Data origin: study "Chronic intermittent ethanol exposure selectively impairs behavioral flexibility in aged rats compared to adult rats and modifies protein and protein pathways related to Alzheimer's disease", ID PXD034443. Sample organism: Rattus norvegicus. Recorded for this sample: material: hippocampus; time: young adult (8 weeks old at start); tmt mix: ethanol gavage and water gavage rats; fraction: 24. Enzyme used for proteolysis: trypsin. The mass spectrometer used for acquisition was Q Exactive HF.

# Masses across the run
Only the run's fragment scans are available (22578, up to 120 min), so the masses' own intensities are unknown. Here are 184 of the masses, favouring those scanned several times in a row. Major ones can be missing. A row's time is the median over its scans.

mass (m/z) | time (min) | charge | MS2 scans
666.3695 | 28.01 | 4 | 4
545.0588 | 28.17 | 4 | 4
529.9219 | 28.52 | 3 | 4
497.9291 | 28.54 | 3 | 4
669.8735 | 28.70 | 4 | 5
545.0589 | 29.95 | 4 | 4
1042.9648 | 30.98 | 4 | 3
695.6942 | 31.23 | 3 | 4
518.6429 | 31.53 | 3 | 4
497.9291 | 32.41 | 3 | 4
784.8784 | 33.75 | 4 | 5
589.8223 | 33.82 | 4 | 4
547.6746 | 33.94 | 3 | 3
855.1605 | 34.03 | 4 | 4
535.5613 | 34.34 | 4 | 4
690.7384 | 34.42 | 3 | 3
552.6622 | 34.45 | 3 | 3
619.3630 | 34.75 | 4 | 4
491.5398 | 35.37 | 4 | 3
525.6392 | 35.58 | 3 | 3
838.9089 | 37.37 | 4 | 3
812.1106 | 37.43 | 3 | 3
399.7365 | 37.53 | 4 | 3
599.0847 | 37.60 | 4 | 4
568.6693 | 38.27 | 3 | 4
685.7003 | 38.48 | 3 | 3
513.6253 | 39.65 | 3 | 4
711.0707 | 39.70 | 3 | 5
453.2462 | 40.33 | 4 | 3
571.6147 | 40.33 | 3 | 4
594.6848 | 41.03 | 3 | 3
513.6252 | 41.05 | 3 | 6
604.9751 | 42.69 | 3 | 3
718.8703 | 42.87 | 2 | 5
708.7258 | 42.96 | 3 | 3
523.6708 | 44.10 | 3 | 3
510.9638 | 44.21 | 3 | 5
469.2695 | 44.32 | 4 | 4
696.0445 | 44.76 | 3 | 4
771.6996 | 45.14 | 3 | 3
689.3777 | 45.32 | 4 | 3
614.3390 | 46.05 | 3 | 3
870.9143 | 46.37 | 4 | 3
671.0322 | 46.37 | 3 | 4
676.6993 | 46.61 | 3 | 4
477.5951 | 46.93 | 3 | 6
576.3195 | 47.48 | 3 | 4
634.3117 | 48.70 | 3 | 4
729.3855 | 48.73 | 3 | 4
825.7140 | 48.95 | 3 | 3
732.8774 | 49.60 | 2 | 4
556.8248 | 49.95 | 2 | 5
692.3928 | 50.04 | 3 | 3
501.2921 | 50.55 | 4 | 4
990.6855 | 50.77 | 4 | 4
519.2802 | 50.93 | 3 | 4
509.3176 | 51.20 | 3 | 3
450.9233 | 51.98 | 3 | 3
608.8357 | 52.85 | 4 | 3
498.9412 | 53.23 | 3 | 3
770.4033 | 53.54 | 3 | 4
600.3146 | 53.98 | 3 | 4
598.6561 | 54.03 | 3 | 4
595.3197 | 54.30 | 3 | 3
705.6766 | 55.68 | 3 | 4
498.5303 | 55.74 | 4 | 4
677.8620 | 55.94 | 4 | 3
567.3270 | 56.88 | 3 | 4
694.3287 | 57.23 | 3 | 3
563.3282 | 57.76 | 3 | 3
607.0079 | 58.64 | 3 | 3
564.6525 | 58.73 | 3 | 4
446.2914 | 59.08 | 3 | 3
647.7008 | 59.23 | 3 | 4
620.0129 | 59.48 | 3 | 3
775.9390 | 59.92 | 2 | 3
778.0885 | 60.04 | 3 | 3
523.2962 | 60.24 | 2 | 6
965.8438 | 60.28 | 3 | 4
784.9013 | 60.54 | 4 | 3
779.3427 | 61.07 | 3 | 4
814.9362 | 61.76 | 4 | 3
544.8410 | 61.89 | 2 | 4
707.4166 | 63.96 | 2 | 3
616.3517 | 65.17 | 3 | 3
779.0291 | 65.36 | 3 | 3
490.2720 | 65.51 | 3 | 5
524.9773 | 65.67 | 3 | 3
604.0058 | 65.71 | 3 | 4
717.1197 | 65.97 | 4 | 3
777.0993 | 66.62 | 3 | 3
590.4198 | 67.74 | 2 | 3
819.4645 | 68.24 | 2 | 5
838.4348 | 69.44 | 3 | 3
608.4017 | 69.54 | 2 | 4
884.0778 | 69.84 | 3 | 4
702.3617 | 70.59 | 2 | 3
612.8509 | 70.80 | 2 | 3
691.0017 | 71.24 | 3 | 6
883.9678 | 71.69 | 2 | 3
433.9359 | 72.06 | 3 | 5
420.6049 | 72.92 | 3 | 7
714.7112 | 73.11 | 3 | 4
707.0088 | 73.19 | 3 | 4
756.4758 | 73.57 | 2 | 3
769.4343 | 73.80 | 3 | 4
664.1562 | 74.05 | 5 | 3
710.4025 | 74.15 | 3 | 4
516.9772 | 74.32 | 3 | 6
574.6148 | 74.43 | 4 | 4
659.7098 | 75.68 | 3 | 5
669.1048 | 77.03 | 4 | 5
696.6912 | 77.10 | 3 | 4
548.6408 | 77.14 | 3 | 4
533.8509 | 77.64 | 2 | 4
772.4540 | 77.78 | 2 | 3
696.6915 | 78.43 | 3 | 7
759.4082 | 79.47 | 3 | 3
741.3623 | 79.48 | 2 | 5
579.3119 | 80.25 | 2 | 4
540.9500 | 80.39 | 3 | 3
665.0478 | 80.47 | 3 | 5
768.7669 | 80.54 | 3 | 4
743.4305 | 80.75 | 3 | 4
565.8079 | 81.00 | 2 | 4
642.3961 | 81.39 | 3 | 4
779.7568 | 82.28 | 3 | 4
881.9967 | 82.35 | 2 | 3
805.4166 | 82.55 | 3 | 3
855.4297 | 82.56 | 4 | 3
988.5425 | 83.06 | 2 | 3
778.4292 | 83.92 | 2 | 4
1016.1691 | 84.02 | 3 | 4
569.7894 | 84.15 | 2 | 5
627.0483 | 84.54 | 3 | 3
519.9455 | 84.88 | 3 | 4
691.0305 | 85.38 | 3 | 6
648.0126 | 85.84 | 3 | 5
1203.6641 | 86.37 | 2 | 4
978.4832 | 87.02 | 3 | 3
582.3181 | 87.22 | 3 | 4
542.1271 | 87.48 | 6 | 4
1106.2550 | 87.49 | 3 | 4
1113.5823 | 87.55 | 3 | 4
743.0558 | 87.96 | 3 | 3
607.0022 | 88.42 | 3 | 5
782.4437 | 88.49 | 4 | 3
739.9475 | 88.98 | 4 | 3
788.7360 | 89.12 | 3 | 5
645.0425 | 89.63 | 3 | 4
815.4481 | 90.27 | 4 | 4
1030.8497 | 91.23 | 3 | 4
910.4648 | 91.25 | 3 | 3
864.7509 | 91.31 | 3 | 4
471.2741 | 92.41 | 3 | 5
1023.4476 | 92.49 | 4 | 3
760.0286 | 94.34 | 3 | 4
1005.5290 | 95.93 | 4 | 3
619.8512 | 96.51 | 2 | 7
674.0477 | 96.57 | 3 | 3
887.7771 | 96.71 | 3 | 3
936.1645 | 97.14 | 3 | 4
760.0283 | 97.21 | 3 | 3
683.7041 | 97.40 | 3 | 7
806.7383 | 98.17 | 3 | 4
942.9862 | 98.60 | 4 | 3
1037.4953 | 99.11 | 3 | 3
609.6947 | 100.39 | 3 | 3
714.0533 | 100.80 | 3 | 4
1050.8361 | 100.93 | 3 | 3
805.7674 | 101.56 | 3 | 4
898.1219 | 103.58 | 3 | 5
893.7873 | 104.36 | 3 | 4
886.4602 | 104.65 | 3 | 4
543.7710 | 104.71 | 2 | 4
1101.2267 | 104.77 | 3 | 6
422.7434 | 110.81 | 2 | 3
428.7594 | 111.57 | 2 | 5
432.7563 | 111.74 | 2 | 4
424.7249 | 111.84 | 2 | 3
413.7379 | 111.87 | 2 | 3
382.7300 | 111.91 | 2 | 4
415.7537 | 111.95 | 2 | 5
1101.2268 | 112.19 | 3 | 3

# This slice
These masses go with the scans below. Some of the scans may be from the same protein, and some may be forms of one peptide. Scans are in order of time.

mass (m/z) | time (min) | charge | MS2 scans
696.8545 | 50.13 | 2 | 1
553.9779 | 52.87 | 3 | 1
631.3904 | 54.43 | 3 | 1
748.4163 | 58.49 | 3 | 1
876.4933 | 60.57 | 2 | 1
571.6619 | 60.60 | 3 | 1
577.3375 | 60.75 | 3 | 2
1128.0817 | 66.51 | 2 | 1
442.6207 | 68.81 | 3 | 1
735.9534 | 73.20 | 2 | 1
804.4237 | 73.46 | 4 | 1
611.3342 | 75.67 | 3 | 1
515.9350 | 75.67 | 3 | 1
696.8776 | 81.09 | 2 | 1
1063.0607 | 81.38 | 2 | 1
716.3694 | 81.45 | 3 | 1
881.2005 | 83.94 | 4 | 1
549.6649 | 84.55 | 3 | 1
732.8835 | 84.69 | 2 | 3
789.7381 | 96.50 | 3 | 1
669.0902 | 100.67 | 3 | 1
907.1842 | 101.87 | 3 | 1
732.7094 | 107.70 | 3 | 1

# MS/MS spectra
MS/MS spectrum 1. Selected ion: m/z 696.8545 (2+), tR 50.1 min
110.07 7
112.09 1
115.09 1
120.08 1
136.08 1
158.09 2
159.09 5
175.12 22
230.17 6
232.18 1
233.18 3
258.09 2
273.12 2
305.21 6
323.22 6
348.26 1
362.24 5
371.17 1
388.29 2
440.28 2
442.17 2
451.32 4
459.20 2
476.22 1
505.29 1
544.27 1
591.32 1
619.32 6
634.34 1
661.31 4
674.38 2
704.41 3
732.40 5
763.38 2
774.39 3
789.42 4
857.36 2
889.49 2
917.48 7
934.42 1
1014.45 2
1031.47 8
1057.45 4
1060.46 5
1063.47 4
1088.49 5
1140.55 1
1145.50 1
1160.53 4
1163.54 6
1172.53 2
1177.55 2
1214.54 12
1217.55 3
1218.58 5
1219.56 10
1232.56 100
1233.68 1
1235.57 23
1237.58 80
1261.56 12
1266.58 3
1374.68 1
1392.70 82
Ions assigned: 175.12 -> y1, 476.22 -> y3, 661.31 -> y5, 774.39 -> y6, 934.42 -> y7, 1031.47 -> y8, 362.24 -> b1, 619.32 -> b3, 732.40 -> b4, 789.42 -> b5, 917.48 -> b6, 1218.58 -> b8, 158.09 -> y1-17, 273.12 -> y2-17, 459.20 -> y3-17, 1014.45 -> y8-17, 591.32 -> a3, 704.41 -> a4, 889.49 -> a6, 1392.70 -> prec, 112.09 -> imm R-17, 159.09 -> imm W, 305.21 -> tag ion
Likeliest peptide: (tmtpro)-GPC(cam)IGQWDR [very high, 99%]
From: Aconitate hydratase, mitochondrial (Aco2, Q9ER34)

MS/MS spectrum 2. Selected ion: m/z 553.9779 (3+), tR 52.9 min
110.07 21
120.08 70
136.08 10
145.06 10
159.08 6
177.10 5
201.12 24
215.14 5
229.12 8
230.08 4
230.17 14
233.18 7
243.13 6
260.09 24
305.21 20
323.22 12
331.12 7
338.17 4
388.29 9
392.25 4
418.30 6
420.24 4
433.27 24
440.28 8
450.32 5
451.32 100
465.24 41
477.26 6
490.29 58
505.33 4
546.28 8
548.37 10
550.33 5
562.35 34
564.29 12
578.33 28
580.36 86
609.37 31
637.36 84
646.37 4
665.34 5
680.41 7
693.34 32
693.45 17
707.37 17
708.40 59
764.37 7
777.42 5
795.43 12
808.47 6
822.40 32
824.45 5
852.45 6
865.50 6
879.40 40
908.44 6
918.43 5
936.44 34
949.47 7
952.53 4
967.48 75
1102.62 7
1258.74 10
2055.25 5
Ions assigned: 451.32 -> y1, 580.36 -> y2, 693.45 -> y3, 808.47 -> y4, 865.50 -> y5, 952.53 -> y6, 433.27 -> b1, 490.29 -> b2, 637.36 -> b3, 708.40 -> b4, 795.43 -> b5, 852.45 -> b6, 967.48 -> b7, 562.35 -> y2-18, 777.42 -> b5-18, 949.47 -> b7-18, 609.37 -> a3, 680.41 -> a4, 145.06 -> internal-SG, 159.08 -> internal-AS, 201.12 -> internal-DL-28, 215.14 -> internal-LE-28, 229.12 -> internal-DL, 243.13 -> internal-LE, 260.09 -> internal-SGD, 331.12 -> internal-ASGD, 120.08 -> imm F, 305.21 -> tag ion
Likeliest peptide: (tmtpro)-QGFASGDLEK(tmtpro) [very high, 99%]
From: Aspartate aminotransferase, cytoplasmic (Got1, P13221)

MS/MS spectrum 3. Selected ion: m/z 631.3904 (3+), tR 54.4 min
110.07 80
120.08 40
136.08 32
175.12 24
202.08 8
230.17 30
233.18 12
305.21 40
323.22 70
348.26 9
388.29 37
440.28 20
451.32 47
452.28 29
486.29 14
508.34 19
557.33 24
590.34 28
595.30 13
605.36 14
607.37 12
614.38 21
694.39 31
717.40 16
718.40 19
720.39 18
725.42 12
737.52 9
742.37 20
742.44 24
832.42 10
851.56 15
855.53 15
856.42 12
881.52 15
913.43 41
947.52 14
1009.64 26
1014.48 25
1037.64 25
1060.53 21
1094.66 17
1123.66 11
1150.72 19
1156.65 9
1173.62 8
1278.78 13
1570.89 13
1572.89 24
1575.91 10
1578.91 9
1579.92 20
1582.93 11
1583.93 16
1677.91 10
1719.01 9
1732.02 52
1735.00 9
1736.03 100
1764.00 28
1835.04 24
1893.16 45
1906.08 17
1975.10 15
Ions assigned: 451.32 -> y1, 614.38 -> y2, 742.44 -> y3, 855.53 -> y4, 737.52 -> b1, 851.56 -> b2, 1037.64 -> b3, 1150.72 -> b4, 1278.78 -> b5, 725.42 -> y3-17, 1009.64 -> a3, 136.08 -> imm Y, 305.21 -> tag ion
Likeliest peptide: (tmtpro)-K(tmtpro)NWIQYK(tmtpro) [very high, 99%]
From: Fibrinogen gamma chain (Fgg, P02680)

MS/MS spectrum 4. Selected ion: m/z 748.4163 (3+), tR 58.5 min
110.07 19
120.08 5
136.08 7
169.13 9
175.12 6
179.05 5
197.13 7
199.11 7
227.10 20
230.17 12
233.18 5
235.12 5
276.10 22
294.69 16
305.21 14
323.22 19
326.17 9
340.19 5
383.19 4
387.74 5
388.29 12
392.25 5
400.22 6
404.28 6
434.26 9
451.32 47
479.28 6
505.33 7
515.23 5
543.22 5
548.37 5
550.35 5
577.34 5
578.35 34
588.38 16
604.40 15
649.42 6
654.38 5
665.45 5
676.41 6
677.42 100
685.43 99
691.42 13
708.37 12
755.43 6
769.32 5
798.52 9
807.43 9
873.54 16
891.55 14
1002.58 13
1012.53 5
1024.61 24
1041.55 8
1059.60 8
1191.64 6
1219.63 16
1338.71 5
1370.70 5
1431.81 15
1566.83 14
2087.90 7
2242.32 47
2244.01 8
Ions assigned: 451.32 -> y1, 588.38 -> y2, 294.69 -> y2^2+, 685.43 -> y3, 798.52 -> y4, 1024.61 -> y6, 1370.70 -> y9, 1566.83 -> y11, 392.25 -> b1, 479.28 -> b2, 578.35 -> b3, 677.42 -> b4, 873.54 -> b6, 1002.58 -> b7, 1059.60 -> b8, 1219.63 -> b9, 550.35 -> a3, 649.42 -> a4, 1191.64 -> a9, 169.13 -> internal-VP-28, 197.13 -> internal-VP, 199.11 -> internal-PE-28, 227.10 -> internal-PE, 235.12 -> internal-PH, 326.17 -> internal-PVE, 340.19 -> internal-PEL, 383.19 -> internal-PVEG, 543.22 -> internal-PVEGC(cam), 110.07 -> imm H, 305.21 -> tag ion
Likeliest peptide: (tmtpro)-SSVVPVEGC(cam)PELPHK(tmtpro) [very high, 99%]
From: Alpha-aminoadipic semialdehyde synthase, mitochondrial (Aass, A2VCW9)

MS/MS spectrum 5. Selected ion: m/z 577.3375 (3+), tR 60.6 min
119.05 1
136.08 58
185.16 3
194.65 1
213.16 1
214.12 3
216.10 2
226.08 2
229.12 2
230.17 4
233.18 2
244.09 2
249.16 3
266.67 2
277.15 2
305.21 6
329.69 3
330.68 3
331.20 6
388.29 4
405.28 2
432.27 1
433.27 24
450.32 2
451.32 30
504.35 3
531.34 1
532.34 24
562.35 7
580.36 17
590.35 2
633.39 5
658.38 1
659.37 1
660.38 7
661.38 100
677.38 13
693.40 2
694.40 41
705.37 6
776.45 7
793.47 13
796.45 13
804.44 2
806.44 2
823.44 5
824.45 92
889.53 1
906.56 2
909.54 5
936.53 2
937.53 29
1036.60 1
Ions assigned: 451.32 -> y1, 580.36 -> y2, 694.40 -> y3, 793.47 -> y4, 906.56 -> y5, 433.27 -> b1, 532.34 -> b2, 661.38 -> b3, 824.45 -> b4, 937.53 -> b5, 1036.60 -> b6, 562.35 -> y2-18, 677.38 -> y3-17, 776.45 -> y4-17, 889.53 -> y5-17, 806.44 -> b4-18, 405.28 -> a1, 504.35 -> a2, 633.39 -> a3, 796.45 -> a4, 909.54 -> a5, 185.16 -> internal-LV-28, 213.16 -> internal-LV, 214.12 -> internal-VN, 216.10 -> internal-NE-28, 226.08 -> internal-NE-18, 229.12 -> internal-VE, 244.09 -> internal-NE, 249.16 -> internal-YL-28, 277.15 -> internal-YL, 136.08 -> imm Y, 305.21 -> tag ion
Likeliest peptide: (tmtpro)-QVEYLVNEK(tmtpro) [very high, 99%]
From: Aspartate aminotransferase, cytoplasmic (Got1, P13221)

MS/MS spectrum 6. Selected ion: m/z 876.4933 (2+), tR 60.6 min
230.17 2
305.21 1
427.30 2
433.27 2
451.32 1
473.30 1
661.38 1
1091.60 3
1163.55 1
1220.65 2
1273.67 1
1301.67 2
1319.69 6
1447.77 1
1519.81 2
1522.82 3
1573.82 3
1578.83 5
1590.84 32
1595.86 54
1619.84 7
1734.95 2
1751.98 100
Ions assigned: 451.32 -> y1, 1091.60 -> y6, 1220.65 -> y7, 433.27 -> b1, 661.38 -> b3, 1301.67 -> b8, 1273.67 -> a8, 1751.98 -> prec, 305.21 -> tag ion
Likeliest peptide: (tmtpro)-QVEYLVNEK(tmtpro) and a sodium ion in place of a proton (+21.982 Da), position not fixed by the fragments [low, 40%]
From: Aspartate aminotransferase, cytoplasmic (Got1, P13221), if the peptide is right

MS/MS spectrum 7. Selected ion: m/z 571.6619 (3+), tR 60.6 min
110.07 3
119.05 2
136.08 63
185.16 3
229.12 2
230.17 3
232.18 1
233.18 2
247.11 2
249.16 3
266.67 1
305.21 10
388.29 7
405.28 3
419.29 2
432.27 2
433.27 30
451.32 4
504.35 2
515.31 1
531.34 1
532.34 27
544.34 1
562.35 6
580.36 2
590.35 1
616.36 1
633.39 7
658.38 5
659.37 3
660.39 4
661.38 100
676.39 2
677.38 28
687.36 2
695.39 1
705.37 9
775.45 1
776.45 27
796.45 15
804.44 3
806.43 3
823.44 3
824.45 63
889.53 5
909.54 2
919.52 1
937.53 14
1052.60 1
Relative to scan 5, this peptide measures about 17.03 Da lighter. The peaks in common include scan 5's b1, b2, b3, b4, b5, y1 and y2. Moved by the same mass: scan 5's y3 to 677.38, y4 to 776.45, y5 to 889.53.
Ions assigned: 451.32 -> y1, 580.36 -> y2, 677.38 -> y3, 776.45 -> y4, 889.53 -> y5, 1052.60 -> y6, 433.27 -> b1, 532.34 -> b2, 661.38 -> b3, 824.45 -> b4, 937.53 -> b5, 562.35 -> y2-18, 659.37 -> y3-18, 515.31 -> b2-17, 806.43 -> b4-18, 919.52 -> b5-18, 405.28 -> a1, 504.35 -> a2, 633.39 -> a3, 796.45 -> a4, 909.54 -> a5, 229.12 -> internal-VE, 136.08 -> imm Y, 305.21 -> tag ion
Likeliest peptide: (tmtpro)-QVEYLVN(-nh3)EK(tmtpro) [moderate, 75%]
From: Aspartate aminotransferase, cytoplasmic (Got1, P13221), if the peptide is right

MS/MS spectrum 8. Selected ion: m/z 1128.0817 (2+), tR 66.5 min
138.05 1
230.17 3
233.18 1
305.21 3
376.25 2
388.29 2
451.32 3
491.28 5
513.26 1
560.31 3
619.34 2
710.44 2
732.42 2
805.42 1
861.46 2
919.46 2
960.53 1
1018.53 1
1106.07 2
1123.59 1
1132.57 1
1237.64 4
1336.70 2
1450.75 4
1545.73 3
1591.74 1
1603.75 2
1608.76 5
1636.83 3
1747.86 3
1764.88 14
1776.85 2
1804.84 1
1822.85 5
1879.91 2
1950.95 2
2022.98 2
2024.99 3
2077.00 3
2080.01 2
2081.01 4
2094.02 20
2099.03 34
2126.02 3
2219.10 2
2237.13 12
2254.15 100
Ions assigned: 451.32 -> y1, 710.44 -> y4, 861.46 -> y5, 960.53 -> y6, 1123.59 -> y7, 1237.64 -> y8, 1336.70 -> y9, 1450.75 -> y10, 1636.83 -> y11, 1764.88 -> y12, 1879.91 -> y13, 376.25 -> b1, 491.28 -> b2, 619.34 -> b3, 805.42 -> b4, 919.46 -> b5, 1018.53 -> b6, 1132.57 -> b7, 1545.73 -> b10, 1804.84 -> b13, 1747.86 -> y12-17, 1776.85 -> a13, 305.21 -> tag ion
Likeliest peptide: (tmtpro)-ADQWNVNYVETSAK(tmtpro) and a sodium ion in place of a proton (+21.982 Da), position not fixed by the fragments [high, 90%]
From: Ras-related protein Ral-A (Rala, P63322)

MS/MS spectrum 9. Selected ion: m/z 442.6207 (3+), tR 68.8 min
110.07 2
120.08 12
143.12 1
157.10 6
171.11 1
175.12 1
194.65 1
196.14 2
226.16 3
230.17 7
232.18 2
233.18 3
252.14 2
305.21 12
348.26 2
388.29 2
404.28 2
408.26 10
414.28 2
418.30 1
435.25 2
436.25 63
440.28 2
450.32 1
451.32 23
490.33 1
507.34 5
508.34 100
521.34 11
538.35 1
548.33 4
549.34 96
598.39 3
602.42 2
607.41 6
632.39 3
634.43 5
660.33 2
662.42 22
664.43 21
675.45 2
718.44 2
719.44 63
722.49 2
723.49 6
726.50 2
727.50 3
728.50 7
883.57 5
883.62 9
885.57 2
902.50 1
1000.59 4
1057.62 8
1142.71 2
Ions assigned: 451.32 -> y1, 226.16 -> y1^2+, 508.34 -> y2, 607.41 -> y3, 664.43 -> y4, 436.25 -> b1, 549.34 -> b2, 662.42 -> b3, 719.44 -> b4, 490.33 -> y2-18, 408.26 -> a1, 521.34 -> a2, 634.43 -> a3, 143.12 -> internal-IG-28, 157.10 -> internal-GV, 171.11 -> internal-IG, 305.21 -> tag ion
Likeliest peptide: (tmtpro)-MLIGVGK(tmtpro) [very high, 99%]
From: Diacylglycerol kinase beta (Dgkb, P49621)

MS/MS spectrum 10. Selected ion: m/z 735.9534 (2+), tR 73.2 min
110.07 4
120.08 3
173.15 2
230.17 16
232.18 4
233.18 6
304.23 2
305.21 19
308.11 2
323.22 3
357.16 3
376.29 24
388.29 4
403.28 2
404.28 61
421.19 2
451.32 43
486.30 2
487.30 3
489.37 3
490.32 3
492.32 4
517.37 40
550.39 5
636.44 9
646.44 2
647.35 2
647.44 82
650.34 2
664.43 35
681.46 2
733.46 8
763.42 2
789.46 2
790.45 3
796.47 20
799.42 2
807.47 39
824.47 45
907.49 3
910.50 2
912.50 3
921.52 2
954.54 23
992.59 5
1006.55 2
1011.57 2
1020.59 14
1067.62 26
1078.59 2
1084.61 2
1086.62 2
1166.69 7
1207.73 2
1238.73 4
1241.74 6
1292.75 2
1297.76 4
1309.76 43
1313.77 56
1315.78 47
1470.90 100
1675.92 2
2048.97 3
Ions assigned: 451.32 -> y1, 550.39 -> y2, 647.44 -> y3, 807.47 -> y4, 954.54 -> y5, 1067.62 -> y6, 404.28 -> b1, 517.37 -> b2, 664.43 -> b3, 824.47 -> b4, 921.52 -> b5, 1020.59 -> b6, 789.46 -> y4-18, 790.45 -> y4-17, 376.29 -> a1, 489.37 -> a2, 636.44 -> a3, 796.47 -> a4, 992.59 -> a6, 1470.90 -> prec, 308.11 -> internal-FC(cam), 357.16 -> internal-C(cam)PV, 421.19 -> internal-LFC(cam), 120.08 -> imm F, 305.21 -> tag ion
Likeliest peptide: (tmtpro)-VLFC(cam)PVK(tmtpro) [very high, 99%]
From: SUMO-activating enzyme subunit 1 (Sae1, Q6AXQ0)

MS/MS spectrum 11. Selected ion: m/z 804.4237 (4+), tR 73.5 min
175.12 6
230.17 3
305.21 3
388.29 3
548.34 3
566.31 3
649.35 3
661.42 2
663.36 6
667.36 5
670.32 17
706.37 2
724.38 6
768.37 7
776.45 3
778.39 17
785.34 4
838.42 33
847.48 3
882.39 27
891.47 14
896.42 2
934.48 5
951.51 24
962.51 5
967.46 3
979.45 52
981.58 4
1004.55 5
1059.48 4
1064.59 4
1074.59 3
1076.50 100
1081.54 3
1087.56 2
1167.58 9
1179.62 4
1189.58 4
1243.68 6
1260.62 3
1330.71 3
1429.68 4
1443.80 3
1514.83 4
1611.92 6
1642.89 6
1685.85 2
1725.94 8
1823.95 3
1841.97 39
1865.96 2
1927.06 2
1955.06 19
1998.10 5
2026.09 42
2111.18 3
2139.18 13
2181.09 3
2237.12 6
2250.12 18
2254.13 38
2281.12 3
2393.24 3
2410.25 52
Ions assigned: 175.12 -> y1, 670.32 -> y6, 785.34 -> y7, 882.39 -> y8, 979.45 -> y9, 1076.50 -> y10, 1189.58 -> y11, 1260.62 -> y12, 566.31 -> b3, 667.36 -> b4, 724.38 -> b5, 838.42 -> b6, 951.51 -> b7, 1064.59 -> b8, 1179.62 -> b9, 1611.92 -> b10, 1841.97 -> b12, 1955.06 -> b13, 2026.09 -> b14, 2139.18 -> b15, 1059.48 -> y10-17, 649.35 -> b4-18, 706.37 -> b5-18, 934.48 -> b7-17, 1823.95 -> b12-18, 1004.55 -> b14-18^2+, 1927.06 -> a13, 1998.10 -> a14, 2111.18 -> a15, 548.34 -> internal-DK(tmtpro), 661.42 -> internal-LDK(tmtpro), 663.36 -> internal-DK(tmtpro)D, 776.45 -> internal-LDK(tmtpro)D, 778.39 -> internal-DK(tmtpro)DD, 305.21 -> tag ion
Likeliest peptide: (tmtpro)-SSSTGNLLDK(tmtpro)DDLALPPPDYGTSSR [very high, 99%]
From: BAR/IMD domain-containing adapter protein 2 (Baiap2, Q6GMN2)

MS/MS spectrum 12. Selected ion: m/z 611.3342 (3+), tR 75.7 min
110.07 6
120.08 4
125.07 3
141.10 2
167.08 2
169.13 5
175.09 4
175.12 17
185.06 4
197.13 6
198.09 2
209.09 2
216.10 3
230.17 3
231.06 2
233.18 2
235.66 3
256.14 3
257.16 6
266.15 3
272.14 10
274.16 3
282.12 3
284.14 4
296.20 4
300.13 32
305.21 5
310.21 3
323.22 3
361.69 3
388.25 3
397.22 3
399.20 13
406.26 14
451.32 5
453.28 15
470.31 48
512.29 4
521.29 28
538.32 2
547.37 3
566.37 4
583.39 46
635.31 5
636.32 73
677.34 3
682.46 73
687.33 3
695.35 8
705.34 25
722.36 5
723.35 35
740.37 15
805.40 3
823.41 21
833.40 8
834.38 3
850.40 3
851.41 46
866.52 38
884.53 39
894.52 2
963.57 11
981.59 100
Ions assigned: 175.12 -> y1, 470.31 -> y4, 235.66 -> y4^2+, 583.39 -> y5, 682.46 -> y6, 884.53 -> y7, 981.59 -> y8, 406.26 -> b1, 521.29 -> b2, 636.32 -> b3, 723.35 -> b4, 851.41 -> b5, 257.16 -> y2-17, 453.28 -> y4-17, 566.37 -> y5-17, 705.34 -> b4-18, 833.40 -> b5-18, 834.38 -> b5-17, 695.35 -> a4, 823.41 -> a5, 169.13 -> internal-PV-28, 197.13 -> internal-PV, 198.09 -> internal-SQ-18, 216.10 -> internal-SQ, 231.06 -> internal-DD, 272.14 -> internal-PW(ox)-28, 296.20 -> internal-PVV, 300.13 -> internal-PW(ox), 310.21 -> internal-VLP, 399.20 -> internal-PW(ox)V, 512.29 -> internal-PW(ox)VL, 305.21 -> tag ion
Likeliest peptide: (tmtpro)-TDDSQPW(ox)VLPVVR [moderate, 75%]
From: Aspartate aminotransferase, cytoplasmic (Got1, P13221), if the peptide is right

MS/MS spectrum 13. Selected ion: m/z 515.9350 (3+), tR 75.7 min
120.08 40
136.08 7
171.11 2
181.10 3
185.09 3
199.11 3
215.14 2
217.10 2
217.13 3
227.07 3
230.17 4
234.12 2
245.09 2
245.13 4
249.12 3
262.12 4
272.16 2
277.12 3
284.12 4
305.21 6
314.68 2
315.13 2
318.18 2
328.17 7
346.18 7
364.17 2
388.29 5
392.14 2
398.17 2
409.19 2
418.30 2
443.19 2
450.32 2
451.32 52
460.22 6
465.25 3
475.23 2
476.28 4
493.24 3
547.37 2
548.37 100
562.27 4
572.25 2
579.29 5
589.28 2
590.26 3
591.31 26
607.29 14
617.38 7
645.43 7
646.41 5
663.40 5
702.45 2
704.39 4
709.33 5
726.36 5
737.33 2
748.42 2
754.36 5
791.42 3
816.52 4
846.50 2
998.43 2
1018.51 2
Ions assigned: none
Likeliest peptide: unidentified

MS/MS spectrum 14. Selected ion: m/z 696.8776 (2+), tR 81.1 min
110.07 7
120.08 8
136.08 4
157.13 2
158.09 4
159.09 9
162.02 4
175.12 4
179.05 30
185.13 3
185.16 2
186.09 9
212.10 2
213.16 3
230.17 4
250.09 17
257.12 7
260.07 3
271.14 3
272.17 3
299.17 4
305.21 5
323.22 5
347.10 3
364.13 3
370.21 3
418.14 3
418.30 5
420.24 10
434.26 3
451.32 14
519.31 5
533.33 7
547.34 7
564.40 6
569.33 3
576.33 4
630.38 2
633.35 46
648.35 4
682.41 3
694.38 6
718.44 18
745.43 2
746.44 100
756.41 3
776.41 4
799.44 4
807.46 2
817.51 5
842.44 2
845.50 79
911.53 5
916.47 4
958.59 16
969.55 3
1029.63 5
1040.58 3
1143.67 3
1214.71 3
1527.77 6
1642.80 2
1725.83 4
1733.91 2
Ions assigned: 179.05 -> y1, 250.09 -> y2, 364.13 -> y3, 420.24 -> b1, 519.31 -> b2, 576.33 -> b3, 633.35 -> b4, 746.44 -> b5, 845.50 -> b6, 958.59 -> b7, 1029.63 -> b8, 1143.67 -> b9, 1214.71 -> b10, 347.10 -> y3-17, 418.14 -> y4-17, 718.44 -> a5, 817.51 -> a6, 157.13 -> internal-LA-28, 158.09 -> internal-AN-28, 185.13 -> internal-LA, 185.16 -> internal-IV-28, 186.09 -> internal-AN, 213.16 -> internal-IV, 257.12 -> internal-ANA, 299.17 -> internal-LAN, 370.21 -> internal-LANA, 305.21 -> tag ion
Likeliest peptide: (tmtpro)-DVGGIVLANAC(cam) [very high, 99%]
From: Aconitate hydratase, mitochondrial (Aco2, Q9ER34)

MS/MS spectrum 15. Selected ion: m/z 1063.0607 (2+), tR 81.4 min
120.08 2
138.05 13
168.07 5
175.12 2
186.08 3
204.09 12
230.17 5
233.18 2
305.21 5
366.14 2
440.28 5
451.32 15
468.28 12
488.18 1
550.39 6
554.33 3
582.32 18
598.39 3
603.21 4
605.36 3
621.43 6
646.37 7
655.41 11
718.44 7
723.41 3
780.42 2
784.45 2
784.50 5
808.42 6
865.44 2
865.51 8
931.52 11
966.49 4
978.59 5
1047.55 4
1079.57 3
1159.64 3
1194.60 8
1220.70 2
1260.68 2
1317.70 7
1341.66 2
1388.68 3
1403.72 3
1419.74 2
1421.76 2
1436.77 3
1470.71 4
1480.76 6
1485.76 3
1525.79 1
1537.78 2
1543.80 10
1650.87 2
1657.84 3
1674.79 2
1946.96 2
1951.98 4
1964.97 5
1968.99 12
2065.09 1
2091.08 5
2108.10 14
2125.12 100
Ions assigned: 451.32 -> y1, 598.39 -> y2, 655.41 -> y3, 784.45 -> y4, 931.52 -> y5, 1159.64 -> y7, 1260.68 -> y8, 1317.70 -> y9, 1543.80 -> y11, 1657.84 -> y12, 468.28 -> b1, 582.32 -> b2, 808.42 -> b4, 865.44 -> b5, 966.49 -> b6, 1079.57 -> b7, 1194.60 -> b8, 1341.66 -> b9, 1470.71 -> b10, 1674.79 -> b12, 1525.79 -> y11-18, 440.28 -> a1, 554.33 -> a2, 780.42 -> a4, 2125.12 -> prec, 120.08 -> imm F, 305.21 -> tag ion
Likeliest peptide: (tmtpro)-YNPEGTIDFEGFK(tmtpro) [very high, 99%]
From: a variant or close relative of Diacylglycerol kinase beta (Dgkb, P49621)

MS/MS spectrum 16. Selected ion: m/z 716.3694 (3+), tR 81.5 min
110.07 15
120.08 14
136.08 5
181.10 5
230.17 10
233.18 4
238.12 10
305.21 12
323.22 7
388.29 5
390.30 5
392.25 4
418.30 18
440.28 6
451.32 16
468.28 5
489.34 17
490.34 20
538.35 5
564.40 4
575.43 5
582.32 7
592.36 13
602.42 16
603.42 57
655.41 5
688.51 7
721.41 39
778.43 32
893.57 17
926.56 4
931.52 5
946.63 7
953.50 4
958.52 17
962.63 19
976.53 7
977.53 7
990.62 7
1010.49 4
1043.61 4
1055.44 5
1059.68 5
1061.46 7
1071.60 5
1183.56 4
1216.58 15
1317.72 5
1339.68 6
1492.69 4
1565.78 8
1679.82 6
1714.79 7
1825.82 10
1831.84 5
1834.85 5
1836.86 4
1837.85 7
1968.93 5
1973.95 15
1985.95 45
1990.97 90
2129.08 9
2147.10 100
Ions assigned: 451.32 -> y1, 655.41 -> y3, 931.52 -> y5, 1339.68 -> y9, 1565.78 -> y11, 1679.82 -> y12, 468.28 -> b1, 582.32 -> b2, 1216.58 -> b8, 1492.69 -> b10, 440.28 -> a1, 2147.10 -> prec, 120.08 -> imm F, 136.08 -> imm Y, 305.21 -> tag ion
Likeliest peptide: (tmtpro)-YNPEGTIDFEGFK(tmtpro) plus a sodium ion in place of a proton (+21.982 Da), site not determined [low, 40%]
From: a variant or close relative of Diacylglycerol kinase beta (Dgkb, P49621), if the peptide is right

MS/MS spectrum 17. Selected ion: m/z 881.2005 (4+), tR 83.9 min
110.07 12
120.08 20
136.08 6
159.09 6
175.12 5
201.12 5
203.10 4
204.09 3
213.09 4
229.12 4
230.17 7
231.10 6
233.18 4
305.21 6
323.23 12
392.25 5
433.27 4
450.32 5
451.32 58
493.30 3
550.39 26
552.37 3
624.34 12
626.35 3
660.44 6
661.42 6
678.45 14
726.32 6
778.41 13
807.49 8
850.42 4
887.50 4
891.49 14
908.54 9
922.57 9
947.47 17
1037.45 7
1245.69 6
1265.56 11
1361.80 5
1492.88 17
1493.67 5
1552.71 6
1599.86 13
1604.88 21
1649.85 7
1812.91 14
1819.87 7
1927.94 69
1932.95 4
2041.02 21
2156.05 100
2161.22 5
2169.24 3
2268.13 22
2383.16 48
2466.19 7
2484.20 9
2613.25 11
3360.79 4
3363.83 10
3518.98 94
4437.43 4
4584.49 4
Ions assigned: 451.32 -> y1, 550.39 -> y2, 678.45 -> y3, 807.49 -> y4, 908.54 -> y5, 392.25 -> b1, 493.30 -> b2, 624.34 -> b3, 778.41 -> b5, 891.49 -> b6, 1245.69 -> b9, 1649.85 -> b12, 1812.91 -> b13, 1927.94 -> b14, 2041.02 -> b15, 2156.05 -> b16, 660.44 -> y3-18, 661.42 -> y3-17, 201.12 -> internal-DI-28, 203.10 -> internal-TE-28, 213.09 -> internal-TE-18, 229.12 -> internal-DI, 231.10 -> internal-TE, 120.08 -> imm F, 136.08 -> imm Y, 305.21 -> tag ion
Likeliest peptide: (tmtpro)-STMPGLPTRPC(cam)FYDIDLDTETEQVK(tmtpro) [very high, 99%]
From: Monofunctional C1-tetrahydrofolate synthase, mitochondrial (Mthfd1l, B2GUZ3)

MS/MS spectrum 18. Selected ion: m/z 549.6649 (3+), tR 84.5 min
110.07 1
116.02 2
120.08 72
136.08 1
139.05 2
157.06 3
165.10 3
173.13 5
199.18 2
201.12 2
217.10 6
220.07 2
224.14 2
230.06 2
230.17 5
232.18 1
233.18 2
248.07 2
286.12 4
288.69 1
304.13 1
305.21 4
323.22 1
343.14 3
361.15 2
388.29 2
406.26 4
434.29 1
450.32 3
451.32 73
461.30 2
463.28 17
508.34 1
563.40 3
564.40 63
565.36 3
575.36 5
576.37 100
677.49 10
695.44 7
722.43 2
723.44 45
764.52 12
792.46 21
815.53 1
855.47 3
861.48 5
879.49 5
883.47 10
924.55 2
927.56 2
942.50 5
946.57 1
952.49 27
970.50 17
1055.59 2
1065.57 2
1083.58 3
Ions assigned: 451.32 -> y1, 564.40 -> y2, 677.49 -> y3, 764.52 -> y4, 924.55 -> y5, 406.26 -> b1, 463.28 -> b2, 576.37 -> b3, 723.44 -> b4, 883.47 -> b5, 970.50 -> b6, 1083.58 -> b7, 434.29 -> y1-17, 952.49 -> b6-18, 1065.57 -> b7-18, 695.44 -> a4, 855.47 -> a5, 942.50 -> a6, 1055.59 -> a7, 173.13 -> internal-SL-28, 201.12 -> internal-SL, 220.07 -> internal-C(cam)S-28, 230.06 -> internal-C(cam)S-18, 248.07 -> internal-C(cam)S, 343.14 -> internal-C(cam)SL-18, 361.15 -> internal-C(cam)SL, 120.08 -> imm F, 305.21 -> tag ion
Likeliest peptide: (tmtpro)-TGLFC(cam)SLIK(tmtpro) [very high, 99%]
From: Diacylglycerol kinase beta (Dgkb, P49621)

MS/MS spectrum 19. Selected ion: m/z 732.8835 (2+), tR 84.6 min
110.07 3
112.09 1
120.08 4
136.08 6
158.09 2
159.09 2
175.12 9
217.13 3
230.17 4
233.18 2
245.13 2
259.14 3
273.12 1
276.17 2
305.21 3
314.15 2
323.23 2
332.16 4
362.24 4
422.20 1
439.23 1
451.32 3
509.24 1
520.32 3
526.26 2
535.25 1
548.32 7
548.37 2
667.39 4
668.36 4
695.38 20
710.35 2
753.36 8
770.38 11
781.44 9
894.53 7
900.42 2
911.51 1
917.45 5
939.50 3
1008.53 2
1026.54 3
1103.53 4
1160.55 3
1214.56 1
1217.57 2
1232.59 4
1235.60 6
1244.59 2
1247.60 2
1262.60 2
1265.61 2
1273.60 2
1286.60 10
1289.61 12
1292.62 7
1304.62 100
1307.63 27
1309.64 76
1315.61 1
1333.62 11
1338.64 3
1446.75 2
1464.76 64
Ions assigned: 175.12 -> y1, 276.17 -> y2, 439.23 -> y3, 526.26 -> y4, 770.38 -> y6, 917.45 -> y7, 1103.53 -> y8, 362.24 -> b1, 548.32 -> b2, 695.38 -> b3, 939.50 -> b5, 1026.54 -> b6, 158.09 -> y1-17, 259.14 -> y2-17, 422.20 -> y3-17, 509.24 -> y4-17, 753.36 -> y6-17, 900.42 -> y7-17, 1008.53 -> b6-18, 520.32 -> a2, 667.39 -> a3, 911.51 -> a5, 1464.76 -> prec, 314.15 -> internal-PFS-18, 332.16 -> internal-PFS, 112.09 -> imm R-17, 120.08 -> imm F, 136.08 -> imm Y, 159.09 -> imm W, 305.21 -> tag ion
Likeliest peptide: (tmtpro)-GWFPFSYTR [very high, 99%]
From: BAR/IMD domain-containing adapter protein 2 (Baiap2, Q6GMN2)

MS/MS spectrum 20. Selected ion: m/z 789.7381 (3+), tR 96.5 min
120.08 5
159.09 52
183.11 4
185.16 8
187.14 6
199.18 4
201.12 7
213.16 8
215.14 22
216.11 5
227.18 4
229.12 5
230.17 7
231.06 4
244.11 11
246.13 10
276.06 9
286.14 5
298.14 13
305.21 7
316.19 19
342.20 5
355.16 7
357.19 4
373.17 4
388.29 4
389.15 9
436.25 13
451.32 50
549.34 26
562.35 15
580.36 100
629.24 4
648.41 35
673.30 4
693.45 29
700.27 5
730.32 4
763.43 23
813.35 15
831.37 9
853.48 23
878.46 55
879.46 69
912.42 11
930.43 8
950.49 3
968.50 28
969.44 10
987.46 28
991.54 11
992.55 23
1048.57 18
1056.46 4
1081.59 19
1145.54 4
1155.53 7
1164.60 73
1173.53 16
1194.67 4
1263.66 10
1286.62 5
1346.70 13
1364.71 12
Ions assigned: 451.32 -> y1, 580.36 -> y2, 693.45 -> y3, 853.48 -> y4, 968.50 -> y5, 1081.59 -> y6, 1194.67 -> y7, 213.16 -> b2, 673.30 -> b7, 730.32 -> b8, 831.37 -> b9, 930.43 -> b10, 987.46 -> b11, 1173.53 -> b12, 1286.62 -> b13, 562.35 -> y2-18, 950.49 -> y5-18, 813.35 -> b9-18, 912.42 -> b10-18, 969.44 -> b11-18, 1155.53 -> b12-18, 185.16 -> a2, 1145.54 -> a12, 183.11 -> internal-TV-18, 199.18 -> internal-IL-28, 201.12 -> internal-TV, 216.11 -> internal-GW-28, 227.18 -> internal-IL, 229.12 -> internal-LD, 244.11 -> internal-GW, 276.06 -> internal-DC(cam), 342.20 -> internal-ILD, 357.19 -> internal-GWI, 373.17 -> internal-DGTV, 389.15 -> internal-LDC(cam), 159.09 -> imm W, 305.21 -> tag ion
Likeliest peptide: VLAC(cam)GGDGTVGWILDC(cam)IEK(tmtpro) [very high, 99%]
From: Diacylglycerol kinase beta (Dgkb, P49621)

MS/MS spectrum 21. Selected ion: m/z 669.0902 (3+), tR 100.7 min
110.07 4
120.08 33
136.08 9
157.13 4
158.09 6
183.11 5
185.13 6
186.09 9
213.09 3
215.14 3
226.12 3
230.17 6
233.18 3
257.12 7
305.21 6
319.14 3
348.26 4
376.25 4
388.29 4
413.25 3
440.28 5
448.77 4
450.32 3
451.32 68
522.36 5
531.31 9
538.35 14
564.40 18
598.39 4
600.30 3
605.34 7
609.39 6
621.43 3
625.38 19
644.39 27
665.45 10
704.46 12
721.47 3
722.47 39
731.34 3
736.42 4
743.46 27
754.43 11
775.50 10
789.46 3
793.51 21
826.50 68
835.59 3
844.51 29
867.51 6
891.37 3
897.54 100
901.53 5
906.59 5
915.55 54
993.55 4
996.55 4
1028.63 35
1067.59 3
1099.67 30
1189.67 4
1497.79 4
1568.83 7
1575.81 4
Ions assigned: 451.32 -> y1, 564.40 -> y2, 665.45 -> y3, 722.47 -> y4, 793.51 -> y5, 906.59 -> y6, 531.31 -> b2, 644.39 -> b3, 743.46 -> b4, 844.51 -> b5, 915.55 -> b6, 1028.63 -> b7, 1099.67 -> b8, 704.46 -> y4-18, 775.50 -> y5-18, 826.50 -> b5-18, 897.54 -> b6-18, 157.13 -> internal-AL-28, 185.13 -> internal-AL, 215.14 -> internal-TL, 305.21 -> tag ion
Likeliest peptide: (tmtpro)-PEIVTALAIAGTLK(tmtpro) [very high, 99%]
From: Aconitate hydratase, mitochondrial (Aco2, Q9ER34)

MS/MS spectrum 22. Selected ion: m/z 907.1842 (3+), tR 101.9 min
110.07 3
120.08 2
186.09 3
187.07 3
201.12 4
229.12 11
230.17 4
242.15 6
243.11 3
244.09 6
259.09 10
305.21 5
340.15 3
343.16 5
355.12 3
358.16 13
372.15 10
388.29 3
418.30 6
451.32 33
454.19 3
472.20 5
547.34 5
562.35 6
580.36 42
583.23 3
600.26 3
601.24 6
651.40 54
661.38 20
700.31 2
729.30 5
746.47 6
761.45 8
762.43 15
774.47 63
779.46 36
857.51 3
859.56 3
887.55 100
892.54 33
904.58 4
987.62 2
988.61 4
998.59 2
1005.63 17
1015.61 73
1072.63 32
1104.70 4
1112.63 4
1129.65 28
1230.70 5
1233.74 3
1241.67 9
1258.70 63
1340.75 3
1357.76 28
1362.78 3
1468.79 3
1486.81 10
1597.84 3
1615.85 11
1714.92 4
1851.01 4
Ions assigned: 451.32 -> y1, 580.36 -> y2, 651.40 -> y3, 779.46 -> y4, 892.54 -> y5, 1005.63 -> y6, 1104.70 -> y7, 1233.74 -> y8, 1362.78 -> y9, 418.30 -> b1, 547.34 -> b2, 661.38 -> b3, 774.47 -> b4, 887.55 -> b5, 1015.61 -> b6, 1072.63 -> b7, 1129.65 -> b8, 1258.70 -> b9, 1357.76 -> b10, 1486.81 -> b11, 1615.85 -> b12, 1714.92 -> b13, 562.35 -> y2-18, 761.45 -> y4-18, 762.43 -> y4-17, 987.62 -> y6-18, 988.61 -> y6-17, 998.59 -> b6-17, 1112.63 -> b8-17, 1241.67 -> b9-17, 1340.75 -> b10-17, 1468.79 -> b11-18, 1597.84 -> b12-18, 746.47 -> a4, 859.56 -> a5, 1230.70 -> a9, 186.09 -> internal-QG, 187.07 -> internal-GE, 201.12 -> internal-EV-28, 229.12 -> internal-EV, 242.15 -> internal-LQ, 243.11 -> internal-QGG, 244.09 -> internal-EN, 259.09 -> internal-EE, 340.15 -> internal-EVE-18, 343.16 -> internal-GGEV, 358.16 -> internal-EVE, 372.15 -> internal-QGGE, 305.21 -> tag ion
Likeliest peptide: (tmtpro)-LENLLQGGEVEEVILQAEK(tmtpro) [very high, 99%]
From: NADH dehydrogenase [ubiquinone] 1 alpha subcomplex subunit 5 (Ndufa5, Q63362)

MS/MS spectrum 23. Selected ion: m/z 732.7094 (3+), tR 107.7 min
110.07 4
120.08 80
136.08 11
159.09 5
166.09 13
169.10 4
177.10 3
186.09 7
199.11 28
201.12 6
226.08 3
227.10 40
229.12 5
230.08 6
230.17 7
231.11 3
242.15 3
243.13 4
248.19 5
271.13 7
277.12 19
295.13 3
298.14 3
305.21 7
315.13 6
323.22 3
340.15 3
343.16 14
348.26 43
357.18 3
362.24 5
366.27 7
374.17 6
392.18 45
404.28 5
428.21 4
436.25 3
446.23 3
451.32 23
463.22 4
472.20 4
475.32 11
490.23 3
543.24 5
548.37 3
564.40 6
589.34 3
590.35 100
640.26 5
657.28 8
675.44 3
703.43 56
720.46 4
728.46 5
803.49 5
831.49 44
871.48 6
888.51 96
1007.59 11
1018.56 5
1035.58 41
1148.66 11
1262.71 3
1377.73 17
Ions assigned: 166.09 -> y1, 295.13 -> y2, 392.18 -> y3, 463.22 -> y4, 362.24 -> b1, 475.32 -> b2, 590.35 -> b3, 703.43 -> b4, 831.49 -> b5, 888.51 -> b6, 1035.58 -> b7, 1148.66 -> b8, 1262.71 -> b9, 1377.73 -> b10, 277.12 -> y2-18, 374.17 -> y3-18, 871.48 -> b6-17, 1018.56 -> b7-17, 675.44 -> a4, 803.49 -> a5, 1007.59 -> a7, 169.10 -> internal-AP, 186.09 -> internal-QG, 199.11 -> internal-PE-28, 201.12 -> internal-LD-28, 227.10 -> internal-PE, 229.12 -> internal-LD, 230.08 -> internal-ND, 242.15 -> internal-LQ, 243.13 -> internal-LE, 298.14 -> internal-APE, 315.13 -> internal-ENA, 343.16 -> internal-LND, 357.18 -> internal-DLQ, 428.21 -> internal-LENA, 472.20 -> internal-NDLE, 490.23 -> internal-FLND, 120.08 -> imm F, 305.21 -> tag ion
Likeliest peptide: (tmtpro)-GLDLQGFLNDLENAPEF [very high, 99%]
From: Aspartate aminotransferase, cytoplasmic (Got1, P13221)

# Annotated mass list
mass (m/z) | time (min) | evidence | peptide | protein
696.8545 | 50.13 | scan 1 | (tmtpro)-GPC(cam)IGQWDR | Aco2
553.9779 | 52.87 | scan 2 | (tmtpro)-QGFASGDLEK(tmtpro) | Got1
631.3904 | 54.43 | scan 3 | (tmtpro)-K(tmtpro)NWIQYK(tmtpro) | Fgg
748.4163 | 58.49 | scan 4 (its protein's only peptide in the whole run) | (tmtpro)-SSVVPVEGC(cam)PELPHK(tmtpro) | Aass (rests on one peptide)
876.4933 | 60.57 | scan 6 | (tmtpro)-QVEYLVNEK(tmtpro) plus a sodium ion in place of a proton (+21.982 Da), site not determined (only a guess) | Got1, if the peptide is right
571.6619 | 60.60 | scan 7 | (tmtpro)-QVEYLVN(-nh3)EK(tmtpro) (uncertain) | Got1, if the peptide is right
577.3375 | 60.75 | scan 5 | (tmtpro)-QVEYLVNEK(tmtpro) | Got1
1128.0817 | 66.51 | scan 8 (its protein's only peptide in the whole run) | (tmtpro)-ADQWNVNYVETSAK(tmtpro) plus a sodium ion in place of a proton (+21.982 Da), site not determined | Rala (rests on one peptide)
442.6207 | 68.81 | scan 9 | (tmtpro)-MLIGVGK(tmtpro) | Dgkb
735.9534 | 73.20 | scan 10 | (tmtpro)-VLFC(cam)PVK(tmtpro) | Sae1
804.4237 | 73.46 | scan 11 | (tmtpro)-SSSTGNLLDK(tmtpro)DDLALPPPDYGTSSR | Baiap2
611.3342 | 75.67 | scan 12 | (tmtpro)-TDDSQPW(ox)VLPVVR (uncertain) | Got1, if the peptide is right
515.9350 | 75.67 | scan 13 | unassigned | -
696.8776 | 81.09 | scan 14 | (tmtpro)-DVGGIVLANAC(cam) | Aco2
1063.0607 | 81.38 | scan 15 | (tmtpro)-YNPEGTIDFEGFK(tmtpro) | a variant or close relative of Dgkb
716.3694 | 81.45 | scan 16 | (tmtpro)-YNPEGTIDFEGFK(tmtpro) with a sodium ion in place of a proton (+21.982 Da); the site is not settled (only a guess) | a variant or close relative of Dgkb, if the peptide is right
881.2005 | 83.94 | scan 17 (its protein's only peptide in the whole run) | (tmtpro)-STMPGLPTRPC(cam)FYDIDLDTETEQVK(tmtpro) | Mthfd1l (rests on one peptide)
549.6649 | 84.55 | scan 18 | (tmtpro)-TGLFC(cam)SLIK(tmtpro) | Dgkb
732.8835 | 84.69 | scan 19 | (tmtpro)-GWFPFSYTR | Baiap2
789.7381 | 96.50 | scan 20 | VLAC(cam)GGDGTVGWILDC(cam)IEK(tmtpro) | Dgkb
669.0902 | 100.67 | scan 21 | (tmtpro)-PEIVTALAIAGTLK(tmtpro) | Aco2
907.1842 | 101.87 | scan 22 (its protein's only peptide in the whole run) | (tmtpro)-LENLLQGGEVEEVILQAEK(tmtpro) | Ndufa5 (rests on one peptide)
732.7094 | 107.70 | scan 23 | (tmtpro)-GLDLQGFLNDLENAPEF | Got1

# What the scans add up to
- Scans 1, 14 and 21: 3 peptides of Aconitate hydratase, mitochondrial (Aco2, Q9ER34). These scans cover residues 438-457 and 493-506 of its 780 residues.
- Scans 2, 5 and 23: 3 peptides of Aspartate aminotransferase, cytoplasmic (Got1, P13221). These scans cover residues 168-184, 227-236 and 370-378 of its 413 residues. Scans 6, 7 and 12 may belong here too.
- Scans 9, 15, 18 and 20: 4 peptides of Diacylglycerol kinase beta (Dgkb, P49621) or of its close relatives. Scan 16 may belong here too.
- Scans 11 and 19: 2 peptides of BAR/IMD domain-containing adapter protein 2 (Baiap2, Q6GMN2). These scans cover residues 426-434 and 453-477 of its 535 residues.